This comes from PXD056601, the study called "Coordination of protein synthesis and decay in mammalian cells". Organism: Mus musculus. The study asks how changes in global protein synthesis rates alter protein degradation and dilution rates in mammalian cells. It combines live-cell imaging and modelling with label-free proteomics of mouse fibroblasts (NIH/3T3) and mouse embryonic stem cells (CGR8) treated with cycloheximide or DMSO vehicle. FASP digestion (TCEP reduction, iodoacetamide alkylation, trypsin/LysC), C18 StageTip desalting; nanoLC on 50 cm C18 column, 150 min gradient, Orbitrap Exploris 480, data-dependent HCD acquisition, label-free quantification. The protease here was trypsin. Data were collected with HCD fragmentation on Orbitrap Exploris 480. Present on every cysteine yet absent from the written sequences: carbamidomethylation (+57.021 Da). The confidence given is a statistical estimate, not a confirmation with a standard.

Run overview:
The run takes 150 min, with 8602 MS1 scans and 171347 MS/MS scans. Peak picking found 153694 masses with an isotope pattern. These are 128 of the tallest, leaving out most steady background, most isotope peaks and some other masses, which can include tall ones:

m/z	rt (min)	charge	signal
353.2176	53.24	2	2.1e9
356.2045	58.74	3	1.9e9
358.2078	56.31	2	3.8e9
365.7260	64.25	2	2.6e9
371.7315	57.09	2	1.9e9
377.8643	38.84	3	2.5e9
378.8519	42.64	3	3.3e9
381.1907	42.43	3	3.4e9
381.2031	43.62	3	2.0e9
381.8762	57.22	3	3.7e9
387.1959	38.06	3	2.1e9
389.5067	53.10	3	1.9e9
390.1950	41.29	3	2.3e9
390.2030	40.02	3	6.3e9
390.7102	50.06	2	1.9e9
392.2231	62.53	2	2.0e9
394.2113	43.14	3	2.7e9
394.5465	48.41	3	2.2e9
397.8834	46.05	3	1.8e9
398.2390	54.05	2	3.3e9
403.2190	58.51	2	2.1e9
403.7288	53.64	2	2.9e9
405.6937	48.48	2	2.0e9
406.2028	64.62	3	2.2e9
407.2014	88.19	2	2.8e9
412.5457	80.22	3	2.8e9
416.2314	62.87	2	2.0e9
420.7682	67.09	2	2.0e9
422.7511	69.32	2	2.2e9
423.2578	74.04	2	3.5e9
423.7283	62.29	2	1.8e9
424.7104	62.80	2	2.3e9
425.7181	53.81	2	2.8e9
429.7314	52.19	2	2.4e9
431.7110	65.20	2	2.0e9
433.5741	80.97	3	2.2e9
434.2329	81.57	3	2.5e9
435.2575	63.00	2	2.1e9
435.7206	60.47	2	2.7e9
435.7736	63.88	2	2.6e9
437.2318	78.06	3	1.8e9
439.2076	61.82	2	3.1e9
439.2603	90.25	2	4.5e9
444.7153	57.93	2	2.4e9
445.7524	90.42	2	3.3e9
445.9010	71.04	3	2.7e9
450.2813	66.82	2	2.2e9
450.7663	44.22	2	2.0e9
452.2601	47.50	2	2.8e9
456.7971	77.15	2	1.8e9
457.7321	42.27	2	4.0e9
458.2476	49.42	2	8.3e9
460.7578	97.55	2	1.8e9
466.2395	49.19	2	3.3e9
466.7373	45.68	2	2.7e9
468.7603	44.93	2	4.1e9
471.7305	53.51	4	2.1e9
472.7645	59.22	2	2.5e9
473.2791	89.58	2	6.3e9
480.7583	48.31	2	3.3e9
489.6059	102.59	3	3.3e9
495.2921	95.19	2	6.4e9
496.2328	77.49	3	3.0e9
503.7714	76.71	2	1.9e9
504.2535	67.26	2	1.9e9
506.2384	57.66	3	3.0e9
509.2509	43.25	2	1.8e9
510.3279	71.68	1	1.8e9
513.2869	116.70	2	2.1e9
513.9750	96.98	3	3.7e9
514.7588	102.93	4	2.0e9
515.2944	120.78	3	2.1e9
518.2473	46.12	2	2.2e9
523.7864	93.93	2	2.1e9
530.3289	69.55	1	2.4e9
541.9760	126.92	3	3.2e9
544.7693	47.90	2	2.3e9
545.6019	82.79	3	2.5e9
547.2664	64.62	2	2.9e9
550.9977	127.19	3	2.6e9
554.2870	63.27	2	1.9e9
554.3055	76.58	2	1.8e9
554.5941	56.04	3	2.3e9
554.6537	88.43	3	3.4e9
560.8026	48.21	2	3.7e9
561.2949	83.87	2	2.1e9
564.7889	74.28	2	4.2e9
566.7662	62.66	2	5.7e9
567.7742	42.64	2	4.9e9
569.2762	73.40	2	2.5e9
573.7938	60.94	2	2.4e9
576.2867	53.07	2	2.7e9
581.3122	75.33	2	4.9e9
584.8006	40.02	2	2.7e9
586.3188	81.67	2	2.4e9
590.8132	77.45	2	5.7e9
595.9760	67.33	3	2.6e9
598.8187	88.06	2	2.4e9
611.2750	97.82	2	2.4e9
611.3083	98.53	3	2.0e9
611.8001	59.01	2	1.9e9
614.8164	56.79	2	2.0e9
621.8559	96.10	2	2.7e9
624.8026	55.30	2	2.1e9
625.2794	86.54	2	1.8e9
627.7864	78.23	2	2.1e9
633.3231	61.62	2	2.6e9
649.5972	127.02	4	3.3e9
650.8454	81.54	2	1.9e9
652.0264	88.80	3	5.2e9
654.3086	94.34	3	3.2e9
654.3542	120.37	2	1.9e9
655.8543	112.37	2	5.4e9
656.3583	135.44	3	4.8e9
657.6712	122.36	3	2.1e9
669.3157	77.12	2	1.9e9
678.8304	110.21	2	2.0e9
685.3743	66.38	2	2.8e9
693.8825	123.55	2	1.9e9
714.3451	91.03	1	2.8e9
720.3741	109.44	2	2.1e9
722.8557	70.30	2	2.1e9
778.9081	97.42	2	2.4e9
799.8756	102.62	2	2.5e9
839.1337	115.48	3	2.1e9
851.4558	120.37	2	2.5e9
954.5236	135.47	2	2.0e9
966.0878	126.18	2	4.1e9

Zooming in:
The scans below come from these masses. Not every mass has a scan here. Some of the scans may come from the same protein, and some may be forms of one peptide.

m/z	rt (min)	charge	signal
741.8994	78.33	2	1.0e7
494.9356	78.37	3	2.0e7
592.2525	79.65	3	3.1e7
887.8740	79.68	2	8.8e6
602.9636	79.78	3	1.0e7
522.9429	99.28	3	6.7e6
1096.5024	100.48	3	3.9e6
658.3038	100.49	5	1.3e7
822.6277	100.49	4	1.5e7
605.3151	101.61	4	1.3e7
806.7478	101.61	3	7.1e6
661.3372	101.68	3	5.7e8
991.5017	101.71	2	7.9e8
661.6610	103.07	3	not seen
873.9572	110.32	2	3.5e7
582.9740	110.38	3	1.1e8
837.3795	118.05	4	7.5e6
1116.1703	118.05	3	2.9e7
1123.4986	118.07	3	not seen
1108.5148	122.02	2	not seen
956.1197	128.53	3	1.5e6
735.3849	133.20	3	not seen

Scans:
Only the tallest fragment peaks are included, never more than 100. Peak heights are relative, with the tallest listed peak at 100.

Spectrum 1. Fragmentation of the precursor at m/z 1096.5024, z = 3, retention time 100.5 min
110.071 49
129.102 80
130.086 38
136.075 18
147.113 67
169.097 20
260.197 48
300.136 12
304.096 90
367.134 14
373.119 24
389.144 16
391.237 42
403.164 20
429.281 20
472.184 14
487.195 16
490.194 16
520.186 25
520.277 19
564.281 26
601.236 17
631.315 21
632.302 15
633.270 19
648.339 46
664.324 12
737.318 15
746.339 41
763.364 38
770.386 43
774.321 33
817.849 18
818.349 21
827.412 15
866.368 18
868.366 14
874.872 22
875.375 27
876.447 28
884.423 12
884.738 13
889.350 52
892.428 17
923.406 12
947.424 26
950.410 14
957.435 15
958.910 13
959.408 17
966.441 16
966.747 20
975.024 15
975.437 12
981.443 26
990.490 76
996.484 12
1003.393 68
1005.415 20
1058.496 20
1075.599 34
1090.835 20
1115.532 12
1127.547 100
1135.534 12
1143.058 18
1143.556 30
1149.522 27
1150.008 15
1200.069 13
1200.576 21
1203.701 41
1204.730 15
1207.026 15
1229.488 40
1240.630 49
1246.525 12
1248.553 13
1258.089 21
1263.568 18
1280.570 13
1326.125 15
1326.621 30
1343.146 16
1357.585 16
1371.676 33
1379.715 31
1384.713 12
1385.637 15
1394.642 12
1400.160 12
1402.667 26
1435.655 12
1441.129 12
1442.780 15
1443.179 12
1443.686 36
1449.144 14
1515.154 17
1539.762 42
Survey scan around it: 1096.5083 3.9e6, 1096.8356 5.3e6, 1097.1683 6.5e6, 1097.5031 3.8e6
Peak assignments: 110.071 = immonium H; 129.102 = y1-H2O; 130.086 = y1-NH3; 136.075 = immonium Y; 147.113 = y1; 169.097 = int(PA); 260.197 = y2; 300.136 = int(PAM); 304.096 = b3; 367.134 = int(HDN); 391.237 = y3; 403.164 = b4; 472.184 = b5-H2O; 487.195 = int(SFHD); 490.194 = b5; 520.277 = y4; 564.281 = y9^2; 631.315 = y5-NH3; 632.302 = int(PEKYN); 648.339 = y5; 664.324 = int(PAMLHN); 746.339 = y6-NH3; 763.364 = y6; 770.386 = y13^2; 774.321 = b7; 817.849 = b14^2; 818.349 = b14^2 M+1; 827.412 = y14^2; 866.368 = b15-NH3^2; 874.872 = b15^2; 875.375 = b15^2 M+1; 876.447 = y7; 884.423 = y15^2; 889.350 = b8; 923.406 = b16^2; 950.410 = b17-NH3^2; 957.435 = y16-NH3^2; 958.910 = b17^2; 959.408 = b17^2 M+1; 990.490 = y8; 1003.393 = b9; 1090.835 = prec-NH3^3; 1127.547 = y9; 1143.058 = y19^2; 1143.556 = y19^2 M+1; 1200.069 = y20^2; 1200.576 = y20^2 M+1; 1229.488 = b11; 1240.630 = y10; 1326.125 = y22^2; 1326.621 = y22^2 M+1; 1357.585 = b12; 1371.676 = y11; 1443.179 = y24^2; 1443.686 = y24^2 M+1; 1449.144 = b25^2; 1539.762 = y13
Peptide call: DGMVSFHDNPEKYNNPAMLHNIDQEMLK
Estimated probability: 99%
From: COP9 signalosome complex subunit 3 (Cops3, O88543)

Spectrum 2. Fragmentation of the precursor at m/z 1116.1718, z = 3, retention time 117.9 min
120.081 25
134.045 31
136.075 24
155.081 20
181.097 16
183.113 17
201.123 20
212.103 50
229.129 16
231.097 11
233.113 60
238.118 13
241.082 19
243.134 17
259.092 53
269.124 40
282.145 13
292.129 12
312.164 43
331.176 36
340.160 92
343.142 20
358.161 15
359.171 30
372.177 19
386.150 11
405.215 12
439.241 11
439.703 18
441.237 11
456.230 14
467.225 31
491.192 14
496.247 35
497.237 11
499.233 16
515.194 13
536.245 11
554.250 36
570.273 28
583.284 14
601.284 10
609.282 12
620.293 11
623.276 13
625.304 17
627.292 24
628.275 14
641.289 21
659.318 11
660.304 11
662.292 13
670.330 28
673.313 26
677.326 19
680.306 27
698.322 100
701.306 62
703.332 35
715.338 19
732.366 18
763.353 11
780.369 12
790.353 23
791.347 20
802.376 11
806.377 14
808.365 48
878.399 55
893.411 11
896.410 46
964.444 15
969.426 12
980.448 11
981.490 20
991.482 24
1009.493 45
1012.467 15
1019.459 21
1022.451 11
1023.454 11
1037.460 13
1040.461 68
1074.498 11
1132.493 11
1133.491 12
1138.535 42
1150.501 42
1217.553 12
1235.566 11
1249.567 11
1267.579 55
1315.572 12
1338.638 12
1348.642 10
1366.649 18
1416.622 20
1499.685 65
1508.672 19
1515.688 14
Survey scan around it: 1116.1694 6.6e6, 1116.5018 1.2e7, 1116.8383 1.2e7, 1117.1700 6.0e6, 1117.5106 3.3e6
Peak assignments: 120.081 = immonium F; 134.045 = y1; 136.075 = immonium Y; 212.103 = int(PGG); 233.113 = y2; 269.124 = int(PGGG); 282.145 = int(PPS); 340.160 = int(PGGGA); 343.142 = int(GGMP); 358.161 = int(EEV); 359.171 = int(PGGF); 372.177 = int(IEE); 405.215 = b3; 441.237 = int(PTIE); 467.225 = int(PPSGGA); 491.192 = y4; 570.273 = int(PTIEE); 659.318 = b7-H2O; 660.304 = b7-NH3; 677.326 = b7; 780.369 = a8; 790.353 = b8-H2O; 791.347 = b8-NH3; 802.376 = y7; 808.365 = b8; 1019.459 = b11; 1132.493 = b12-H2O; 1133.491 = b12-H2O M+1; 1150.501 = b12; 1499.685 = y16; 1508.672 = b16
Peptide call: LYQSAGGMPGGMPGGFPGGGAPPSGGASSGPTIEEVD
Estimated probability: 90%
From: Heat shock cognate 71 kDa protein (Hspa8, P63017)

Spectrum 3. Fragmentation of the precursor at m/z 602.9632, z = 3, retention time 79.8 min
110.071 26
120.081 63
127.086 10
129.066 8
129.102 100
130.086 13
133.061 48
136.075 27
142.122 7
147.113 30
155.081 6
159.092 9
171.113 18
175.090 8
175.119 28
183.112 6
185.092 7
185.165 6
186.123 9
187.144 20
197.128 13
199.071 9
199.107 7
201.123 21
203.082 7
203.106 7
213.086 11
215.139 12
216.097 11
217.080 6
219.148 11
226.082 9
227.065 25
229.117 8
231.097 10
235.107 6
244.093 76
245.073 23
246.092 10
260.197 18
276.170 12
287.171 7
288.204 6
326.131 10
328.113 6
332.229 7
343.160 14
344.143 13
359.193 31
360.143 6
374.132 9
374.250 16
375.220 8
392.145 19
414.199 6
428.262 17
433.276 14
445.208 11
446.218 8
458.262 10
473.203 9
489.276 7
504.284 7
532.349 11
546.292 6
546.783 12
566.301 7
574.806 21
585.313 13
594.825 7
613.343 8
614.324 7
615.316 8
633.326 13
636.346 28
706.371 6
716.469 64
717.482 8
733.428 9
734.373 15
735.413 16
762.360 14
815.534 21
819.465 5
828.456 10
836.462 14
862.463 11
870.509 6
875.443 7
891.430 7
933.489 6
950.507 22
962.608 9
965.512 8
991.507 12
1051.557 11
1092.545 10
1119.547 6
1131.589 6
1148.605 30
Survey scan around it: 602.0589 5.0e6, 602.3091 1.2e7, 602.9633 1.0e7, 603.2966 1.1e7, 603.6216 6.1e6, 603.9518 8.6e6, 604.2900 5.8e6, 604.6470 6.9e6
Peak assignments: 120.081 = immonium F; 175.119 = y1; 216.097 = a2; 226.082 = b2-H2O; 227.065 = b2-NH3; 244.093 = b2; 326.131 = b3-NH3; 343.160 = b3; 374.250 = y3; 414.199 = b4; 489.276 = y4; 574.806 = y10^2; 636.346 = y5; 735.413 = y6; 836.462 = y7; 950.507 = y8; 1051.557 = y9; 1148.605 = y10
Peptide call: N(+0.98)QVAMNPTNTVFDAKR
Estimated probability: 70%
Close rivals: NQ(+0.98)VAMNPTNTVFDAKR [30%]
Localization is not certain.
From: Heat shock cognate 71 kDa protein (Hspa8, P63017)

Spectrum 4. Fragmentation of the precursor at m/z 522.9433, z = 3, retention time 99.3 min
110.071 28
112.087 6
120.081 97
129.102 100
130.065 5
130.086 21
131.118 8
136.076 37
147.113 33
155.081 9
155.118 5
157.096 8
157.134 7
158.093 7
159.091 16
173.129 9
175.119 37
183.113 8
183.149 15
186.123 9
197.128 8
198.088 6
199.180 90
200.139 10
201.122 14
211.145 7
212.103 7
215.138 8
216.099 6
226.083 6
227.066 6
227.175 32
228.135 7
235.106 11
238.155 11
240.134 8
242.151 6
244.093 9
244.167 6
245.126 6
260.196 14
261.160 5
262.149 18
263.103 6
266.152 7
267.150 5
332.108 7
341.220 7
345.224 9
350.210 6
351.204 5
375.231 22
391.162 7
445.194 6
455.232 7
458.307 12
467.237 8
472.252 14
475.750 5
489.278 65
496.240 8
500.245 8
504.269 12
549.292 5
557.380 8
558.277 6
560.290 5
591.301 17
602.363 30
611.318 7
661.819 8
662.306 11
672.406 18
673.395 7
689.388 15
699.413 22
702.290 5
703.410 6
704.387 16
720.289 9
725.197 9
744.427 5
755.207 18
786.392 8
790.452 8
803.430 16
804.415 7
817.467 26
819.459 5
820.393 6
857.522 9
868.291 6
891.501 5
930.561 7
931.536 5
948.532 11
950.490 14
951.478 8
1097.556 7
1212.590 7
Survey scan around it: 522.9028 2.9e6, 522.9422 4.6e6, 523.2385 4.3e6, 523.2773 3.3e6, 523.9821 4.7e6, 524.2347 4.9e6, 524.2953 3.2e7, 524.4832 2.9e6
Peak assignments: 120.081 = immonium F; 129.102 = y1-H2O; 130.086 = y1-NH3; 147.113 = y1; 199.180 = a2; 227.175 = b2; 375.231 = y3; 391.162 = int(QDF); 467.237 = y8-NH3^2; 475.750 = y8^2; 504.269 = y4; 549.292 = y9^2; 661.819 = y11-H2O^2; 662.306 = y11-NH3^2; 689.388 = y6; 786.392 = y7-NH3; 803.430 = y7; 950.490 = y8; 1097.556 = y9; 1212.590 = y10
Peptide call: LLQDFFNGKELN(+0.98)K
Estimated probability: 90%
From: Heat shock cognate 71 kDa protein (Hspa8, P63017) (or a close relative)

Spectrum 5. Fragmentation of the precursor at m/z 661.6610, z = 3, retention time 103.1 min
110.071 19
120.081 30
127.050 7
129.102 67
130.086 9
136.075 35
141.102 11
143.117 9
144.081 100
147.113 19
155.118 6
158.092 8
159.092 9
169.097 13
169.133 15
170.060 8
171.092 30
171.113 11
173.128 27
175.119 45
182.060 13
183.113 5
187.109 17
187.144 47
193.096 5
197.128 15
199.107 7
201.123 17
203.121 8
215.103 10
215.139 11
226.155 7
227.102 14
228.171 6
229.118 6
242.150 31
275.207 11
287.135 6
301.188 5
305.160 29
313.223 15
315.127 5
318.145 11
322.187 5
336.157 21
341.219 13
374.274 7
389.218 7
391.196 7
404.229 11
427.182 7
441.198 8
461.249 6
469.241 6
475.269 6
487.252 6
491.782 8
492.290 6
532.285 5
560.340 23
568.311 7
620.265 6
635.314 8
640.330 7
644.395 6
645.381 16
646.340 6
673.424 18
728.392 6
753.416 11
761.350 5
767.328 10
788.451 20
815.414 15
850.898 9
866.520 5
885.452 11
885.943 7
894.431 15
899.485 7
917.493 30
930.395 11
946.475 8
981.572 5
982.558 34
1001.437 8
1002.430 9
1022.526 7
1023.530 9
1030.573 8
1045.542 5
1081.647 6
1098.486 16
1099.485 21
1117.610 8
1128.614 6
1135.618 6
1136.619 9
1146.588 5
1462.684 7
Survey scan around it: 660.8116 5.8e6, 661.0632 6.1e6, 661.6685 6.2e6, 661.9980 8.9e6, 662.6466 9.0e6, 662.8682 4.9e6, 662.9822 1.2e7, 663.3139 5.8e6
Peak assignments: 120.081 = immonium F; 136.075 = immonium Y; 158.092 = y1-NH3; 173.128 = a2; 175.119 = y1; 183.113 = b2-H2O; 201.123 = b2; 287.135 = y2-NH3; 391.196 = y3; 469.241 = b5-H2O; 487.252 = b5; 568.311 = b6-H2O; 620.265 = y5; 767.328 = y6; 930.395 = y7; 982.558 = b10; 1001.437 = y8; 1098.486 = y9; 1099.485 = y9 M+1
Peptide call: TVTNAVVTVPAYFNDSQ(+0.98)R
Estimated probability: 95%
From: Heat shock cognate 71 kDa protein (Hspa8, P63017)

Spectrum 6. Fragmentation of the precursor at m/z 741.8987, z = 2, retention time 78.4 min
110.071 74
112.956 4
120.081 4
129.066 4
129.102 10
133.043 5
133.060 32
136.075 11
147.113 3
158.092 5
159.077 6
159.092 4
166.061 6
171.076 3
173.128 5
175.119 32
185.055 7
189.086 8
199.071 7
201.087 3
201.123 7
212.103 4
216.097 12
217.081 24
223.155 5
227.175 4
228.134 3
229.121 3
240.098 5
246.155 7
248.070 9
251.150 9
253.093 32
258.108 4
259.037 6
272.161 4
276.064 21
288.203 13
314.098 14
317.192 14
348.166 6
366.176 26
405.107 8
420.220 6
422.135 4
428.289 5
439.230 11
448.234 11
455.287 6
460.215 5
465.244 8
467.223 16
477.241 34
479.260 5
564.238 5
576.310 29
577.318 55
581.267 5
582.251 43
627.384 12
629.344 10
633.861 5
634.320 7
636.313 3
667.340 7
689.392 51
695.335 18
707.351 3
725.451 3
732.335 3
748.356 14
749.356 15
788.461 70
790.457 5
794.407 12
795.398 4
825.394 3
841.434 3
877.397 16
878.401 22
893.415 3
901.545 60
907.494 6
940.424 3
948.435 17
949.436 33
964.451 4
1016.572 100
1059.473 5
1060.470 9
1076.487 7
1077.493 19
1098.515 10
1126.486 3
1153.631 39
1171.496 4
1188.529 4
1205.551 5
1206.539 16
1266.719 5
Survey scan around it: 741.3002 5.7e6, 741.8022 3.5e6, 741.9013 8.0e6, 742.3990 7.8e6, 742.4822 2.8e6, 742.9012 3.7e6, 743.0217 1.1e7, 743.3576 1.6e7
Peak assignments: 110.071 = immonium H; 158.092 = y1-NH3; 175.119 = y1; 189.086 = a2; 199.071 = b2-H2O; 217.081 = b2; 223.155 = int(IH-CO); 251.150 = int(IH); 253.093 = int(HD); 366.176 = int(IHD); 420.220 = y4; 439.230 = a4; 460.215 = y5-NH3; 465.244 = int(HDIV); 467.223 = b4; 477.241 = y5; 479.260 = int(IHDI); 564.238 = b5-H2O; 576.310 = y6; 577.318 = y11^2; 582.251 = b5; 633.861 = y12^2; 667.340 = a6; 689.392 = y7; 695.335 = b6; 788.461 = y8; 794.407 = b7; 901.545 = y9; 907.494 = b8; 1016.572 = y10; 1153.631 = y11; 1266.719 = y12
Peptide call: SQ(+0.98)IHDIVLVGGSTR
Estimated probability: 98%
From: Heat shock cognate 71 kDa protein (Hspa8, P63017)

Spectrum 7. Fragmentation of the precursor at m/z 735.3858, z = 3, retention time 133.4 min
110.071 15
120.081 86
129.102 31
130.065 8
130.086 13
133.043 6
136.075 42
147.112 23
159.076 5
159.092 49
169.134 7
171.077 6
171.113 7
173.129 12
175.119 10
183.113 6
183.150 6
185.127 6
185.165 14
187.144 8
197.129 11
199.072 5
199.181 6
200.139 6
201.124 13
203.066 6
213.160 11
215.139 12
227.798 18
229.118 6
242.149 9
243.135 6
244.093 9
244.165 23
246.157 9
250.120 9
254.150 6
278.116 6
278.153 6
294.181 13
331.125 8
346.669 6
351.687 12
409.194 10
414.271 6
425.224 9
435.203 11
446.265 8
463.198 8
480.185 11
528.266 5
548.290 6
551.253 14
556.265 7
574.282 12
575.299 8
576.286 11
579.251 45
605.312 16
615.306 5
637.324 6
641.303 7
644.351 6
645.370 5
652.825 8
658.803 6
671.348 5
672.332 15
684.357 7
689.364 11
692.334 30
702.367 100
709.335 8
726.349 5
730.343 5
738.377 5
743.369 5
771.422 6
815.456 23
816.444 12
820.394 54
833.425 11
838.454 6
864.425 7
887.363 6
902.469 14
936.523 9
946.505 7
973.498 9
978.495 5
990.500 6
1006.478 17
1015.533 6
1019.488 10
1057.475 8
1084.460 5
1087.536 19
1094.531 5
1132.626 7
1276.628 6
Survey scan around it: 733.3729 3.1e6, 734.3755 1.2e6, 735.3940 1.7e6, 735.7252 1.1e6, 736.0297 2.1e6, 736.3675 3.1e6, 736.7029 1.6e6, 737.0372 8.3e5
Peak assignments: 120.081 = immonium F; 129.102 = y1-H2O; 130.086 = y1-NH3; 147.112 = y1; 278.153 = y2; 294.181 = int(PPV); 331.125 = int(SDQ); 351.687 = y6^2; 409.194 = y3; 425.224 = int(PPVM); 548.290 = a5; 556.265 = int(PPVMM); 576.286 = b5; 605.312 = y5; 671.348 = b6-H2O; 689.364 = b6; 702.367 = y6; 815.456 = y7; 833.425 = b8; 946.505 = b9; 1015.533 = b10-H2O; 1276.628 = b12
Peptide call: MPSLFISGLSDQLIPPVMMK
Estimated probability: 99%
From: Protein ABHD13 (Abhd13, Q80UX8)

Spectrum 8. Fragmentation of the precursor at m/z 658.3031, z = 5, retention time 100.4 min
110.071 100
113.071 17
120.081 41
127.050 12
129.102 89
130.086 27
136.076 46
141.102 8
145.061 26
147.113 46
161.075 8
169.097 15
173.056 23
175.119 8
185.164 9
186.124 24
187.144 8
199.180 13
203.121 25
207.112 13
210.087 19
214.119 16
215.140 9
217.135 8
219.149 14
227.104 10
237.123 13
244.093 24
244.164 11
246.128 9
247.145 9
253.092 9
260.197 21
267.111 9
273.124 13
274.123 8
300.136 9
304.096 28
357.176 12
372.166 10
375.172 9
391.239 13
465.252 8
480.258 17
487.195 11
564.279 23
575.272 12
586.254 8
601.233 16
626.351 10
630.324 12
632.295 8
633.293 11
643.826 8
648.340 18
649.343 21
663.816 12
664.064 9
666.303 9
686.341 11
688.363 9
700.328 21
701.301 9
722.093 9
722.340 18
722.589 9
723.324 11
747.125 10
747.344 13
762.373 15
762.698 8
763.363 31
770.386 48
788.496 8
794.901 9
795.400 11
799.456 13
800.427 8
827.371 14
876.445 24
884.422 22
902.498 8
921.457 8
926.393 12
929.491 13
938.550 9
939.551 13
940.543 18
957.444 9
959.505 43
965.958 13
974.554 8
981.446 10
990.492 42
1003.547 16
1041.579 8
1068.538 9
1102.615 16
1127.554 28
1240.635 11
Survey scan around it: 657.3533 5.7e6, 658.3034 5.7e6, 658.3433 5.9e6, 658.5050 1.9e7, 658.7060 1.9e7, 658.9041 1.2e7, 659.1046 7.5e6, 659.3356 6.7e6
Same neutral mass as scan 1, in a different charge state and at about the same time. Recurring here: that scan's y6, y7, y8, y9, y9^2, y10, y13^2 and y15^2.
Peak assignments: 110.071 = immonium H; 120.081 = immonium F; 129.102 = y1-H2O; 130.086 = y1-NH3; 136.076 = immonium Y; 141.102 = int(PA-CO); 145.061 = a2; 147.113 = y1; 169.097 = int(PA); 173.056 = b2; 227.104 = int(PE); 244.093 = int(DQ); 253.092 = int(HD); 260.197 = y2; 300.136 = int(PAM); 304.096 = b3; 357.176 = int(IDQ); 372.166 = int(SFH); 375.172 = int(GMVS); 391.239 = y3; 487.195 = int(SFHD); 564.279 = y9^2; 630.324 = y5-H2O; 648.340 = y5; 686.341 = y11^2; 762.373 = y19^3; 763.363 = y6; 770.386 = y13^2; 876.445 = y7; 884.422 = y15^2; 957.444 = y16-NH3^2; 965.958 = y16^2; 990.492 = y8; 1127.554 = y9; 1240.635 = y10
Peptide call: DGMVSFHDNPEKYNNPAMLHNIDQEMLK
Estimated probability: 99%
From: COP9 signalosome complex subunit 3 (Cops3, O88543)

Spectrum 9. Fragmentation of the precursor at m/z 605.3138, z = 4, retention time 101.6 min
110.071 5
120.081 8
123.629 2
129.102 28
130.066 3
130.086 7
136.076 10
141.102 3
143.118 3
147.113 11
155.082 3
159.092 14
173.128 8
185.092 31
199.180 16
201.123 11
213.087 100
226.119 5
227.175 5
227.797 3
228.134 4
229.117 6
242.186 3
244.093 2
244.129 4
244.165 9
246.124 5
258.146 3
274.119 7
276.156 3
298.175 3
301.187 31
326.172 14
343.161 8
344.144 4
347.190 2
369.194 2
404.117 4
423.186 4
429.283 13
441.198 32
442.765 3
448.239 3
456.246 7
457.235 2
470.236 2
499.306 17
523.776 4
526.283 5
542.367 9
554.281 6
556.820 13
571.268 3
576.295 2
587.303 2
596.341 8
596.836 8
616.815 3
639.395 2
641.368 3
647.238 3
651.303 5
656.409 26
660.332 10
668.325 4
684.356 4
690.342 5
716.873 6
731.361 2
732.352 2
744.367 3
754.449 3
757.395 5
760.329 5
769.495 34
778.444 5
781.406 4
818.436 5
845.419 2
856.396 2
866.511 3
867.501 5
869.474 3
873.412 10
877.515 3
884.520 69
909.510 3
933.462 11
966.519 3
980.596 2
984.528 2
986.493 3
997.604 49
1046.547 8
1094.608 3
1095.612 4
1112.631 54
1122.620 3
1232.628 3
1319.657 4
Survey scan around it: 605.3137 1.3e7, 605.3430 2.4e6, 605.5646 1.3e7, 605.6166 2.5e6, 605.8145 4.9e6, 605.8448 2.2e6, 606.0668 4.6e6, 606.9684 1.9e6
Peak assignments: 129.102 = y1-H2O; 130.066 = y2-NH3^2; 130.086 = y1-NH3; 147.113 = y1; 159.092 = immonium W; 199.180 = a2; 227.175 = b2; 258.146 = y2-H2O; 276.156 = y2; 347.190 = y3; 448.239 = y4; 523.776 = y9^2; 576.295 = y5; 616.815 = y10^2; 660.332 = y11^2; 690.342 = y6; 716.873 = y12^2; 731.361 = y18^3; 744.367 = b6; 818.436 = y7; 845.419 = a7; 856.396 = b7-NH3; 873.412 = b7; 933.462 = y8; 986.493 = b8; 1046.547 = y9; 1232.628 = y10; 1319.657 = y11
Peptide call: ILDKCNEIISWLDKNQTAEK
Estimated probability: 99%
From: Heat shock cognate 71 kDa protein (Hspa8, P63017)

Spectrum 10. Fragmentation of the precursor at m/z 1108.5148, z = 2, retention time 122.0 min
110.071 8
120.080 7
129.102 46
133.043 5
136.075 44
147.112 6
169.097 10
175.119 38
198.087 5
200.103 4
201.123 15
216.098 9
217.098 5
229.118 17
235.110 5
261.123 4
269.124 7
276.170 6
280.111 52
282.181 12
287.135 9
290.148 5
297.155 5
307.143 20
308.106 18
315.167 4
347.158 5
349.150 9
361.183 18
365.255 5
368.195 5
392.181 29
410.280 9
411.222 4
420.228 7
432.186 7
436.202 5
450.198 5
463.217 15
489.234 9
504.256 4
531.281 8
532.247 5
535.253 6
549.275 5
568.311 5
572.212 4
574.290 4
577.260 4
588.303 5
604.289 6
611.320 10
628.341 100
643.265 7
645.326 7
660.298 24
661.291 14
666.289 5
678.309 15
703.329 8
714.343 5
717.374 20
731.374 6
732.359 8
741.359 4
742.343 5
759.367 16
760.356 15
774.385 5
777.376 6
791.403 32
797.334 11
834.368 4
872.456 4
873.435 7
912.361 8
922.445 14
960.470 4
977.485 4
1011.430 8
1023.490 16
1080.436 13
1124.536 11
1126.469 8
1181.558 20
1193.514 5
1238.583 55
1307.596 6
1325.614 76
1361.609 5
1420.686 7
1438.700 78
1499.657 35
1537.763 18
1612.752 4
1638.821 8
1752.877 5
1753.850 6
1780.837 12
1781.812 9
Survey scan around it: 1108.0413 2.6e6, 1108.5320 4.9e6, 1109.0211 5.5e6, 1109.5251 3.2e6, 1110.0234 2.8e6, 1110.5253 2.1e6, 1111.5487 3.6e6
Peak assignments: 120.080 = immonium F; 129.102 = y1-H2O; 133.043 = a1; 136.075 = immonium Y; 147.112 = y1; 280.111 = a2; 282.181 = int(PAL); 307.143 = y2; 308.106 = b2; 420.228 = y3; 436.202 = b3; 489.234 = int(PYLD); 535.253 = y4; 588.303 = int(PYLDV); 604.289 = b5; 666.289 = y5; 703.329 = int(PYLDVD); 717.374 = b6; 797.334 = y6; 912.361 = y7; 960.470 = b8-NH3; 977.485 = b8; 1011.430 = y8; 1499.657 = y12; 1612.752 = y13; 1780.837 = y15
Peptide call: CFKPALPYLDVDMMDICK
Estimated probability: 99%
From: COP9 signalosome complex subunit 3 (Cops3, O88543)
Likely also present: DLYANTVLSGGTTMYPGIADR (2+, m/z 1108.03): 175.119 = y1; 229.118 = b2; 290.148 = y2; 361.183 = y3; 392.181 = b3; 463.217 = b4; 577.260 = b5; 628.341 = y6; 678.309 = b6; 777.376 = b7; 791.403 = y7; 922.445 = y8; 1023.490 = y9; 1124.536 = y10; 1181.558 = y11; 1238.583 = y12; 1325.614 = y13; 1438.700 = y14; 1537.763 = y15; 1638.821 = y16

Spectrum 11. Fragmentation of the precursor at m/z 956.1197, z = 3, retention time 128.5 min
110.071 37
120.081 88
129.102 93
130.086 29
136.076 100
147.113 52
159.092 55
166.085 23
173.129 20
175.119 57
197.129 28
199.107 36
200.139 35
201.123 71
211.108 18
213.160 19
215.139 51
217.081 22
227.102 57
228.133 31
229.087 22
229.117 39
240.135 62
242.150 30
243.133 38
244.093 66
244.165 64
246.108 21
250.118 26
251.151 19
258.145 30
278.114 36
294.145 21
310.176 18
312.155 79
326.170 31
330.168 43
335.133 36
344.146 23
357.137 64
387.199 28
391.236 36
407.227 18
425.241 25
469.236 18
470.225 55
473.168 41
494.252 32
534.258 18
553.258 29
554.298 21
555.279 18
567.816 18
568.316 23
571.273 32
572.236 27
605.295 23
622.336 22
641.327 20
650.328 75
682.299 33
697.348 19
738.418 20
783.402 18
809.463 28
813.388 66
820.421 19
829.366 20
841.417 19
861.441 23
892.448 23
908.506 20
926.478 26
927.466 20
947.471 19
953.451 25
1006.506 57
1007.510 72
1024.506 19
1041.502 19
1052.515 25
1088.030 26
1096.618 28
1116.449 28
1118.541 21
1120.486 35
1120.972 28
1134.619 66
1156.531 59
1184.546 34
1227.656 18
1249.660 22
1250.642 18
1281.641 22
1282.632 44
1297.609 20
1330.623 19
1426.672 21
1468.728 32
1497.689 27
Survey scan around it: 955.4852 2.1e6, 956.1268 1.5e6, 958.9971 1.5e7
Peak assignments: 110.071 = immonium H; 120.081 = immonium F; 129.102 = y1-H2O; 130.086 = y1-NH3; 136.076 = immonium Y; 147.113 = y1; 242.150 = int(LGA); 244.093 = int(GAD); 244.165 = y2; 251.151 = b2; 312.155 = int(DLT-H2O); 326.170 = int(PEV); 330.168 = int(DLT); 344.146 = int(LDD); 391.236 = y3; 473.168 = int(MDPE); 554.298 = y4; 567.816 = y10^2; 568.316 = y10^2 M+1; 622.336 = a7; 650.328 = b7; 738.418 = y6; 809.463 = y7; 813.388 = b8; 926.478 = b9; 1041.502 = b10; 1134.619 = y10; 1156.531 = b11; 1249.660 = y11
Peptide call: HLGADGVYLDDLTDMDPEVAALYFPK picked at isotope +1
Estimated probability: 99%
From: Phosphatidate phosphatase LPIN1 (Lpin1, Q91ZP3)

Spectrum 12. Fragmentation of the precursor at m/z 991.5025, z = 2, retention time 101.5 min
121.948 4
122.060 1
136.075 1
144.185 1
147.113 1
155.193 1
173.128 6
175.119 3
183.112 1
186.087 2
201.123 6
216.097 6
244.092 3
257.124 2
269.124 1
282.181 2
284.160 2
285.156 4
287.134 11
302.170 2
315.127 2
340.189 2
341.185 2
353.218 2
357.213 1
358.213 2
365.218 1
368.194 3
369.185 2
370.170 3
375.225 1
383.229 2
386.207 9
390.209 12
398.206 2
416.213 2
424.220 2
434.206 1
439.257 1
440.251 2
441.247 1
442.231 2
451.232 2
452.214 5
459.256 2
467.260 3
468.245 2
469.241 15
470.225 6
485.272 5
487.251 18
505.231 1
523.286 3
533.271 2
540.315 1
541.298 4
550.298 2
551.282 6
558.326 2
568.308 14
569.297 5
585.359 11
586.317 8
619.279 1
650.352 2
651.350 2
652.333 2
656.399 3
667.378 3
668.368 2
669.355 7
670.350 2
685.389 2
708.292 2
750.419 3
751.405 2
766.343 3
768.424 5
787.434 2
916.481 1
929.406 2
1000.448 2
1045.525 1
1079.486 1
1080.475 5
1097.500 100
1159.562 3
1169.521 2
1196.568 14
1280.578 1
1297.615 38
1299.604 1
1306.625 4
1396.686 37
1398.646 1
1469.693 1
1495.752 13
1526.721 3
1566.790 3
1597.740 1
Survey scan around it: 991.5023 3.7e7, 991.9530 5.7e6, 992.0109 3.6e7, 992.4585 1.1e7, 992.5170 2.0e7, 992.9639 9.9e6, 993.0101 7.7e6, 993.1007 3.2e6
Against scan 5, this peptide measures about 0.97 Da lighter. Shared peaks include scan 5's b2, b5 and y1. Moved by the same mass: that scan's y5 to 619.279, y6 to 766.343, y7 to 929.406, y8 to 1000.448, y9 to 1097.500.
Peak assignments: 136.075 = immonium Y; 173.128 = a2; 175.119 = y1; 183.112 = b2-H2O; 186.087 = int(NA); 201.123 = b2; 216.097 = int(TN); 269.124 = int(TNA-H2O); 284.160 = b3-H2O; 285.156 = int(NAV); 287.134 = int(TNA); 302.170 = b3; 390.209 = y3; 398.206 = b4-H2O; 416.213 = b4; 459.256 = a5; 469.241 = b5-H2O; 470.225 = b5-NH3; 487.251 = b5; 505.231 = y4; 558.326 = a6; 568.308 = b6-H2O; 569.297 = b6-NH3; 586.317 = b6; 619.279 = y5; 667.378 = b7-H2O; 685.389 = b7; 766.343 = y6; 768.424 = b8-H2O; 929.406 = y7; 1000.448 = y8; 1079.486 = y9-H2O; 1080.475 = y9-NH3; 1097.500 = y9; 1196.568 = y10; 1280.578 = y11-NH3; 1297.615 = y11; 1396.686 = y12; 1495.752 = y13; 1566.790 = y14
Peptide call: TVTNAVVTVPAYFNDSQR
Estimated probability: 99%
From: Heat shock cognate 71 kDa protein (Hspa8, P63017)
Likely also present: AANEAGYFNEEMAPIEVK (2+, m/z 991.95): 147.113 = y1; 257.124 = b3; 375.225 = y3; 585.359 = y5; 656.399 = y6; 787.434 = y7; 916.481 = y8; 1045.525 = y9; 1159.562 = y10; 1306.625 = y11; 1469.693 = y12; 1526.721 = y13

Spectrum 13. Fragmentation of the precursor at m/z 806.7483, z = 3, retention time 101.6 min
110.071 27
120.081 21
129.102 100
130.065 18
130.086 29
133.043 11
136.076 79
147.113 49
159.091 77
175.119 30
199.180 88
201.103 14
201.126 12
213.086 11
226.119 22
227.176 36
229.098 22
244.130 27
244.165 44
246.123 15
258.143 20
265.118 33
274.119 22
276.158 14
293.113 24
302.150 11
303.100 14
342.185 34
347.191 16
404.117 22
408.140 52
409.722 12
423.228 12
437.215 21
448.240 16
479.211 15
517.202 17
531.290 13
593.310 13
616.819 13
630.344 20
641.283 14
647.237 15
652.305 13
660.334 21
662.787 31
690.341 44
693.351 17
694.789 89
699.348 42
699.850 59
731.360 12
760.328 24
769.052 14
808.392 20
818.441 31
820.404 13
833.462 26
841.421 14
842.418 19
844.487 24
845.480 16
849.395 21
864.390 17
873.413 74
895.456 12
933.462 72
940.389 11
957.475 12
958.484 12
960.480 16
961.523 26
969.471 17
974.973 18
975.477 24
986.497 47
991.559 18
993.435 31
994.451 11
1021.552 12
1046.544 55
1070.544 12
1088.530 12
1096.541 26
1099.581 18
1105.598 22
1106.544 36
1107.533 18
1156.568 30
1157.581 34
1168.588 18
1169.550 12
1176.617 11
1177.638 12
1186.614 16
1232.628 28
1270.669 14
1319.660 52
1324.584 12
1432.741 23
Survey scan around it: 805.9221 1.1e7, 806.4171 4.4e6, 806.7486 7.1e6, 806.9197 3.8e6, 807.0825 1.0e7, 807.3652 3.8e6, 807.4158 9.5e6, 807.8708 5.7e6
Same neutral mass as scan 9, in a different charge state and at about the same time. Recurring here: that scan's y7, y8, y9, y10, y10^2, y11, y11^2 and y18^3.
Peak assignments: 129.102 = y1-H2O; 130.086 = y1-NH3; 133.043 = immonium C(cam); 147.113 = y1; 159.091 = immonium W; 199.180 = a2; 227.176 = b2; 258.143 = y2-H2O; 276.158 = y2; 347.191 = y3; 409.722 = y7^2; 437.215 = b7^2; 448.240 = y4; 616.819 = y10^2; 660.334 = y11^2; 690.341 = y6; 731.360 = y18^3; 769.052 = y19^3; 818.441 = y7; 873.413 = b7; 933.462 = y8; 969.471 = b8-NH3; 974.973 = y16^2; 975.477 = y16^2 M+1; 986.497 = b8; 1046.544 = y9; 1096.541 = y18^2; 1099.581 = b9; 1186.614 = b10; 1232.628 = y10; 1319.660 = y11; 1432.741 = y12
Peptide call: ILDKCNEIISWLDKNQTAEK
Estimated probability: 99%
From: Heat shock cognate 71 kDa protein (Hspa8, P63017)
Likely also present: YGTNANFTLVQLDR (2+, m/z 806.41): 175.119 = y1; 531.290 = y4; 844.487 = y7; 991.559 = y8; 1105.598 = y9

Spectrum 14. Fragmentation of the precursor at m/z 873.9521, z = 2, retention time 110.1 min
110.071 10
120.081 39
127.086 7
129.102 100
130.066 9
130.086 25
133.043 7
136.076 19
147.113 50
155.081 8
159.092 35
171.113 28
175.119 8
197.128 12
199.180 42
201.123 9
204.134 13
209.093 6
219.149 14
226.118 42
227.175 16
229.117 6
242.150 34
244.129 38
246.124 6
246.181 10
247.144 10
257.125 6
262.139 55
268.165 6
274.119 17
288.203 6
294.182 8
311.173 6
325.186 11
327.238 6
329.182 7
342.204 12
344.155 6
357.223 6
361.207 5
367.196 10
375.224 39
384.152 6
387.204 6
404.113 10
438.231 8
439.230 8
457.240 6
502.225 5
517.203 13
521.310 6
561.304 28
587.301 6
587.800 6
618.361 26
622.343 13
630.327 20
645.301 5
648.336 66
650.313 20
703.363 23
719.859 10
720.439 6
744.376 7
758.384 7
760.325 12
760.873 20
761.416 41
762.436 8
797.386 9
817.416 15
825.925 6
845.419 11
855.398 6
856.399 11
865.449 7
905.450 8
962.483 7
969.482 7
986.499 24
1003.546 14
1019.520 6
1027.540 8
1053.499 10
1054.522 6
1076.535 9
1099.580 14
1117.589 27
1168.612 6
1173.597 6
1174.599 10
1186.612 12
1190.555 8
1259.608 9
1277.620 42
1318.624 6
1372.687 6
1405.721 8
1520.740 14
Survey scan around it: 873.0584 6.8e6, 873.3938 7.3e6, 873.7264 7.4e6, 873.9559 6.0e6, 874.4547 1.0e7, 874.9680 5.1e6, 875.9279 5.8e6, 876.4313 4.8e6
Against scan 13, the neutral mass is about 671.33 Da lighter. Recurring here: scan 13's b2, b8, b9, b10 and y1. Moved by the same mass, divided by the ion's charge: scan 13's y10 to 561.304 (y4 here), y11 to 648.336 (y5 here), y12 to 761.416 (y6 here), y18^2 to 760.873 (y12^2 here).
Peak assignments: 129.102 = y1-H2O; 130.086 = y1-NH3; 133.043 = immonium C(cam); 147.113 = y1; 159.092 = immonium W; 199.180 = a2; 201.123 = int(IS); 227.175 = b2; 229.117 = int(LD); 244.129 = y2-H2O; 246.124 = int(SW-CO); 262.139 = y2; 274.119 = int(SW); 342.204 = b3; 375.224 = y3; 387.204 = int(ISW); 517.203 = int(CNEI); 561.304 = y4; 630.327 = b5; 648.336 = y5; 703.363 = y11^2; 744.376 = b6; 760.873 = y12^2; 761.416 = y6; 817.416 = y13^2; 855.398 = b7-H2O; 865.449 = prec-NH3^2; 986.499 = b8; 1003.546 = y8; 1099.580 = b9; 1117.589 = y9; 1168.612 = b10-H2O; 1186.612 = b10; 1259.608 = y10-H2O; 1277.620 = y10; 1372.687 = b11; 1405.721 = y11; 1520.740 = y12
Peptide call: ILDKCNEIISWLDK
Estimated probability: 90%
From: Heat shock cognate 71 kDa protein (Hspa8, P63017)

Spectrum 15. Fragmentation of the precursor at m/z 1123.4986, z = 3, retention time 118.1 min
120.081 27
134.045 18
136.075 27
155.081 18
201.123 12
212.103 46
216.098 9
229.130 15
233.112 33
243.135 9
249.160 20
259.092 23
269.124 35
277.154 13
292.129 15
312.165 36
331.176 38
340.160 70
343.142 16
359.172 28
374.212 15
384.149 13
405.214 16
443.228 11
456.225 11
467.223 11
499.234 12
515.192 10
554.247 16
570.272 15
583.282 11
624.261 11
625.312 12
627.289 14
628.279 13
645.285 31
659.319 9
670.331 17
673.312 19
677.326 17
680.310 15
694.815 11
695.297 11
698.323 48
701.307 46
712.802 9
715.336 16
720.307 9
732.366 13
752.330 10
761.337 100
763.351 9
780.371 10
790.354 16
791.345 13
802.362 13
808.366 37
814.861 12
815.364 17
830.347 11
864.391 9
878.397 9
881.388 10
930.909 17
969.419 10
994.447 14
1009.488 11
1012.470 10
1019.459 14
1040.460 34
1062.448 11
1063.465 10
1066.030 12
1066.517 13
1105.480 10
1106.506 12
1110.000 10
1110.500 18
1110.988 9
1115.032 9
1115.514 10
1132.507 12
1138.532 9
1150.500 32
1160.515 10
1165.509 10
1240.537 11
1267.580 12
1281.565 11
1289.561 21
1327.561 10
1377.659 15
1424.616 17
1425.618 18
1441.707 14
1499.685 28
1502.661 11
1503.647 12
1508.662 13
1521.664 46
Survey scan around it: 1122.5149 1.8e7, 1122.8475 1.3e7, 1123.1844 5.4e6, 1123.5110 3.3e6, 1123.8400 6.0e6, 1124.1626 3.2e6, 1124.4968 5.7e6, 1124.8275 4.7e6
Peak assignments: 120.081 = immonium F; 134.045 = y1; 136.075 = immonium Y; 212.103 = int(PGG); 216.098 = int(SAG); 233.112 = y2; 249.160 = a2; 269.124 = int(PGGG); 277.154 = b2; 340.160 = int(PGGGA); 343.142 = int(GGMP); 359.172 = int(PGGF); 405.214 = b3; 456.225 = int(PGGFP); 467.223 = int(PPSGGA); 659.319 = b7-H2O; 677.326 = b7; 780.371 = a8; 790.354 = b8-H2O; 791.345 = b8-NH3; 808.366 = b8; 881.388 = y8; 1019.459 = b11; 1150.500 = b12; 1165.509 = y12-H2O; 1240.537 = y13; 1327.561 = y14; 1424.616 = y15; 1425.618 = y15 M+1; 1503.647 = y16-H2O; 1508.662 = b16; 1521.664 = y16
Peptide call: LYQSAGGMPGGMPGGFPGGGAPPSGGASSGPTIEEVD and a sodium ion in place of a proton (+21.982 Da), position not fixed by the fragments
Estimated probability: 40%
From: Heat shock cognate 71 kDa protein (Hspa8, P63017), if the peptide is right

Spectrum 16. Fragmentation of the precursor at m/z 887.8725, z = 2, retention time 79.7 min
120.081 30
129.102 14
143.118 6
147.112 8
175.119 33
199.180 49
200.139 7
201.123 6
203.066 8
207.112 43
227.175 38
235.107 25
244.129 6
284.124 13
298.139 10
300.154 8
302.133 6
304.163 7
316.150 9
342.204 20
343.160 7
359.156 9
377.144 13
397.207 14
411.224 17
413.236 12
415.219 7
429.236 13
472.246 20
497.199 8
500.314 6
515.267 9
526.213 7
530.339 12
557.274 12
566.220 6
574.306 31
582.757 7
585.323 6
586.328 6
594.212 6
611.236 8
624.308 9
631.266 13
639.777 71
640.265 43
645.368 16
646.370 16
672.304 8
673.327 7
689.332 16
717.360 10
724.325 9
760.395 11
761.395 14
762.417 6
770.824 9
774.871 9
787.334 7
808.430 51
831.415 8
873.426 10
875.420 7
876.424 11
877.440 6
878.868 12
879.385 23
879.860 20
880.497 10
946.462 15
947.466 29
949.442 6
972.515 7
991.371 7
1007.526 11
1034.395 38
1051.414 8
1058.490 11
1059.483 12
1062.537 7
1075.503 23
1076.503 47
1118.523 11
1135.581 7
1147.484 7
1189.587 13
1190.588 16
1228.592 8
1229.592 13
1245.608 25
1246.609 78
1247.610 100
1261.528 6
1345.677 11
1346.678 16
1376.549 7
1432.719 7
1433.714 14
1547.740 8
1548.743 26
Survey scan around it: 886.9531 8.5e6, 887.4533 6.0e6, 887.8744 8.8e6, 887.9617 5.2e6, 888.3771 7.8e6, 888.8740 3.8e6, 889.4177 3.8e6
Peak assignments: 120.081 = immonium F; 175.119 = y1; 207.112 = a2; 235.107 = b2; 304.163 = y2; 343.160 = int(DNI); 377.144 = int(FDN); 497.199 = b4; 526.213 = y8^2; 557.274 = y4-NH3; 574.306 = y4; 582.757 = y9^2; 594.212 = b5-NH3; 611.236 = b5; 631.266 = y10-NH3^2; 639.777 = y10^2; 672.304 = y5-NH3; 689.332 = y5; 724.325 = b6; 770.824 = y12^2; 787.334 = y6-NH3; 878.868 = prec-H2O^2; 1034.395 = y8-NH3; 1051.414 = y8; 1147.484 = y9-NH3; 1261.528 = y10-NH3; 1376.549 = y11-NH3
Peptide call: SFFDNISCDDNRER
Estimated probability: 99%
From: Protein LSM14 homolog A (Lsm14a, Q8K2F8)

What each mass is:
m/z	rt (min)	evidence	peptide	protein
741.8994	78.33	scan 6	SQ(+0.98)IHDIVLVGGSTR	Hspa8
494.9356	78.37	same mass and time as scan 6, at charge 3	SQ(+0.98)IHDIVLVGGSTR	Hspa8
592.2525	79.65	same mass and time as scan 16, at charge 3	SFFDNISCDDNRER	Lsm14a
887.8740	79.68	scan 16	SFFDNISCDDNRER	Lsm14a
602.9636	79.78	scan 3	N(+0.98)QVAMNPTNTVFDAKR (site uncertain)	Hspa8
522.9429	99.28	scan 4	LLQDFFNGKELN(+0.98)K	Hspa8 (or a close relative)
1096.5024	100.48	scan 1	DGMVSFHDNPEKYNNPAMLHNIDQEMLK	Cops3
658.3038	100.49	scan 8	DGMVSFHDNPEKYNNPAMLHNIDQEMLK	Cops3
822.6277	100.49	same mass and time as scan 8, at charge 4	DGMVSFHDNPEKYNNPAMLHNIDQEMLK	Cops3
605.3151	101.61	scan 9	ILDKCNEIISWLDKNQTAEK	Hspa8
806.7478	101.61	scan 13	ILDKCNEIISWLDKNQTAEK	Hspa8
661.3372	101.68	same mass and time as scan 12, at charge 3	TVTNAVVTVPAYFNDSQR	Hspa8
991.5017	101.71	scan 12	TVTNAVVTVPAYFNDSQR	Hspa8
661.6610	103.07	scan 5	TVTNAVVTVPAYFNDSQ(+0.98)R	Hspa8
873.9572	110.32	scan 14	ILDKCNEIISWLDK	Hspa8
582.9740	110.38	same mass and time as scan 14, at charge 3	ILDKCNEIISWLDK	Hspa8
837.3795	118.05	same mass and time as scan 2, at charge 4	LYQSAGGMPGGMPGGFPGGGAPPSGGASSGPTIEEVD	Hspa8
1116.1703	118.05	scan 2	LYQSAGGMPGGMPGGFPGGGAPPSGGASSGPTIEEVD	Hspa8
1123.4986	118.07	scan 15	LYQSAGGMPGGMPGGFPGGGAPPSGGASSGPTIEEVD + a sodium ion in place of a proton (+21.982 Da) (site open) (only a guess)	Hspa8, if the peptide is right
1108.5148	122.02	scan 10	CFKPALPYLDVDMMDICK	Cops3
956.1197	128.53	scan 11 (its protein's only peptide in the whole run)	HLGADGVYLDDLTDMDPEVAALYFPK picked at isotope +1	Lpin1 (rests on one peptide)
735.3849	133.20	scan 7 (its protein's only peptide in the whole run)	MPSLFISGLSDQLIPPVMMK	Abhd13 (rests on one peptide)

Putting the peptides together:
- Scans 1, 8 and 10: 2 peptides of COP9 signalosome complex subunit 3 (Cops3, O88543). These scans cover residues 154-171 and 355-382 of its 423 residues.
- Scans 2, 3, 4, 5, 6, 9, 12, 13 and 14: 7 peptides of Heat shock cognate 71 kDa protein (Hspa8, P63017). These scans cover residues 57-72, 138-155, 329-342, 349-361, 570-589 and 610-646 of its 646 residues. 1 of the peptides could also come from a close relative. Scan 15 may belong here too.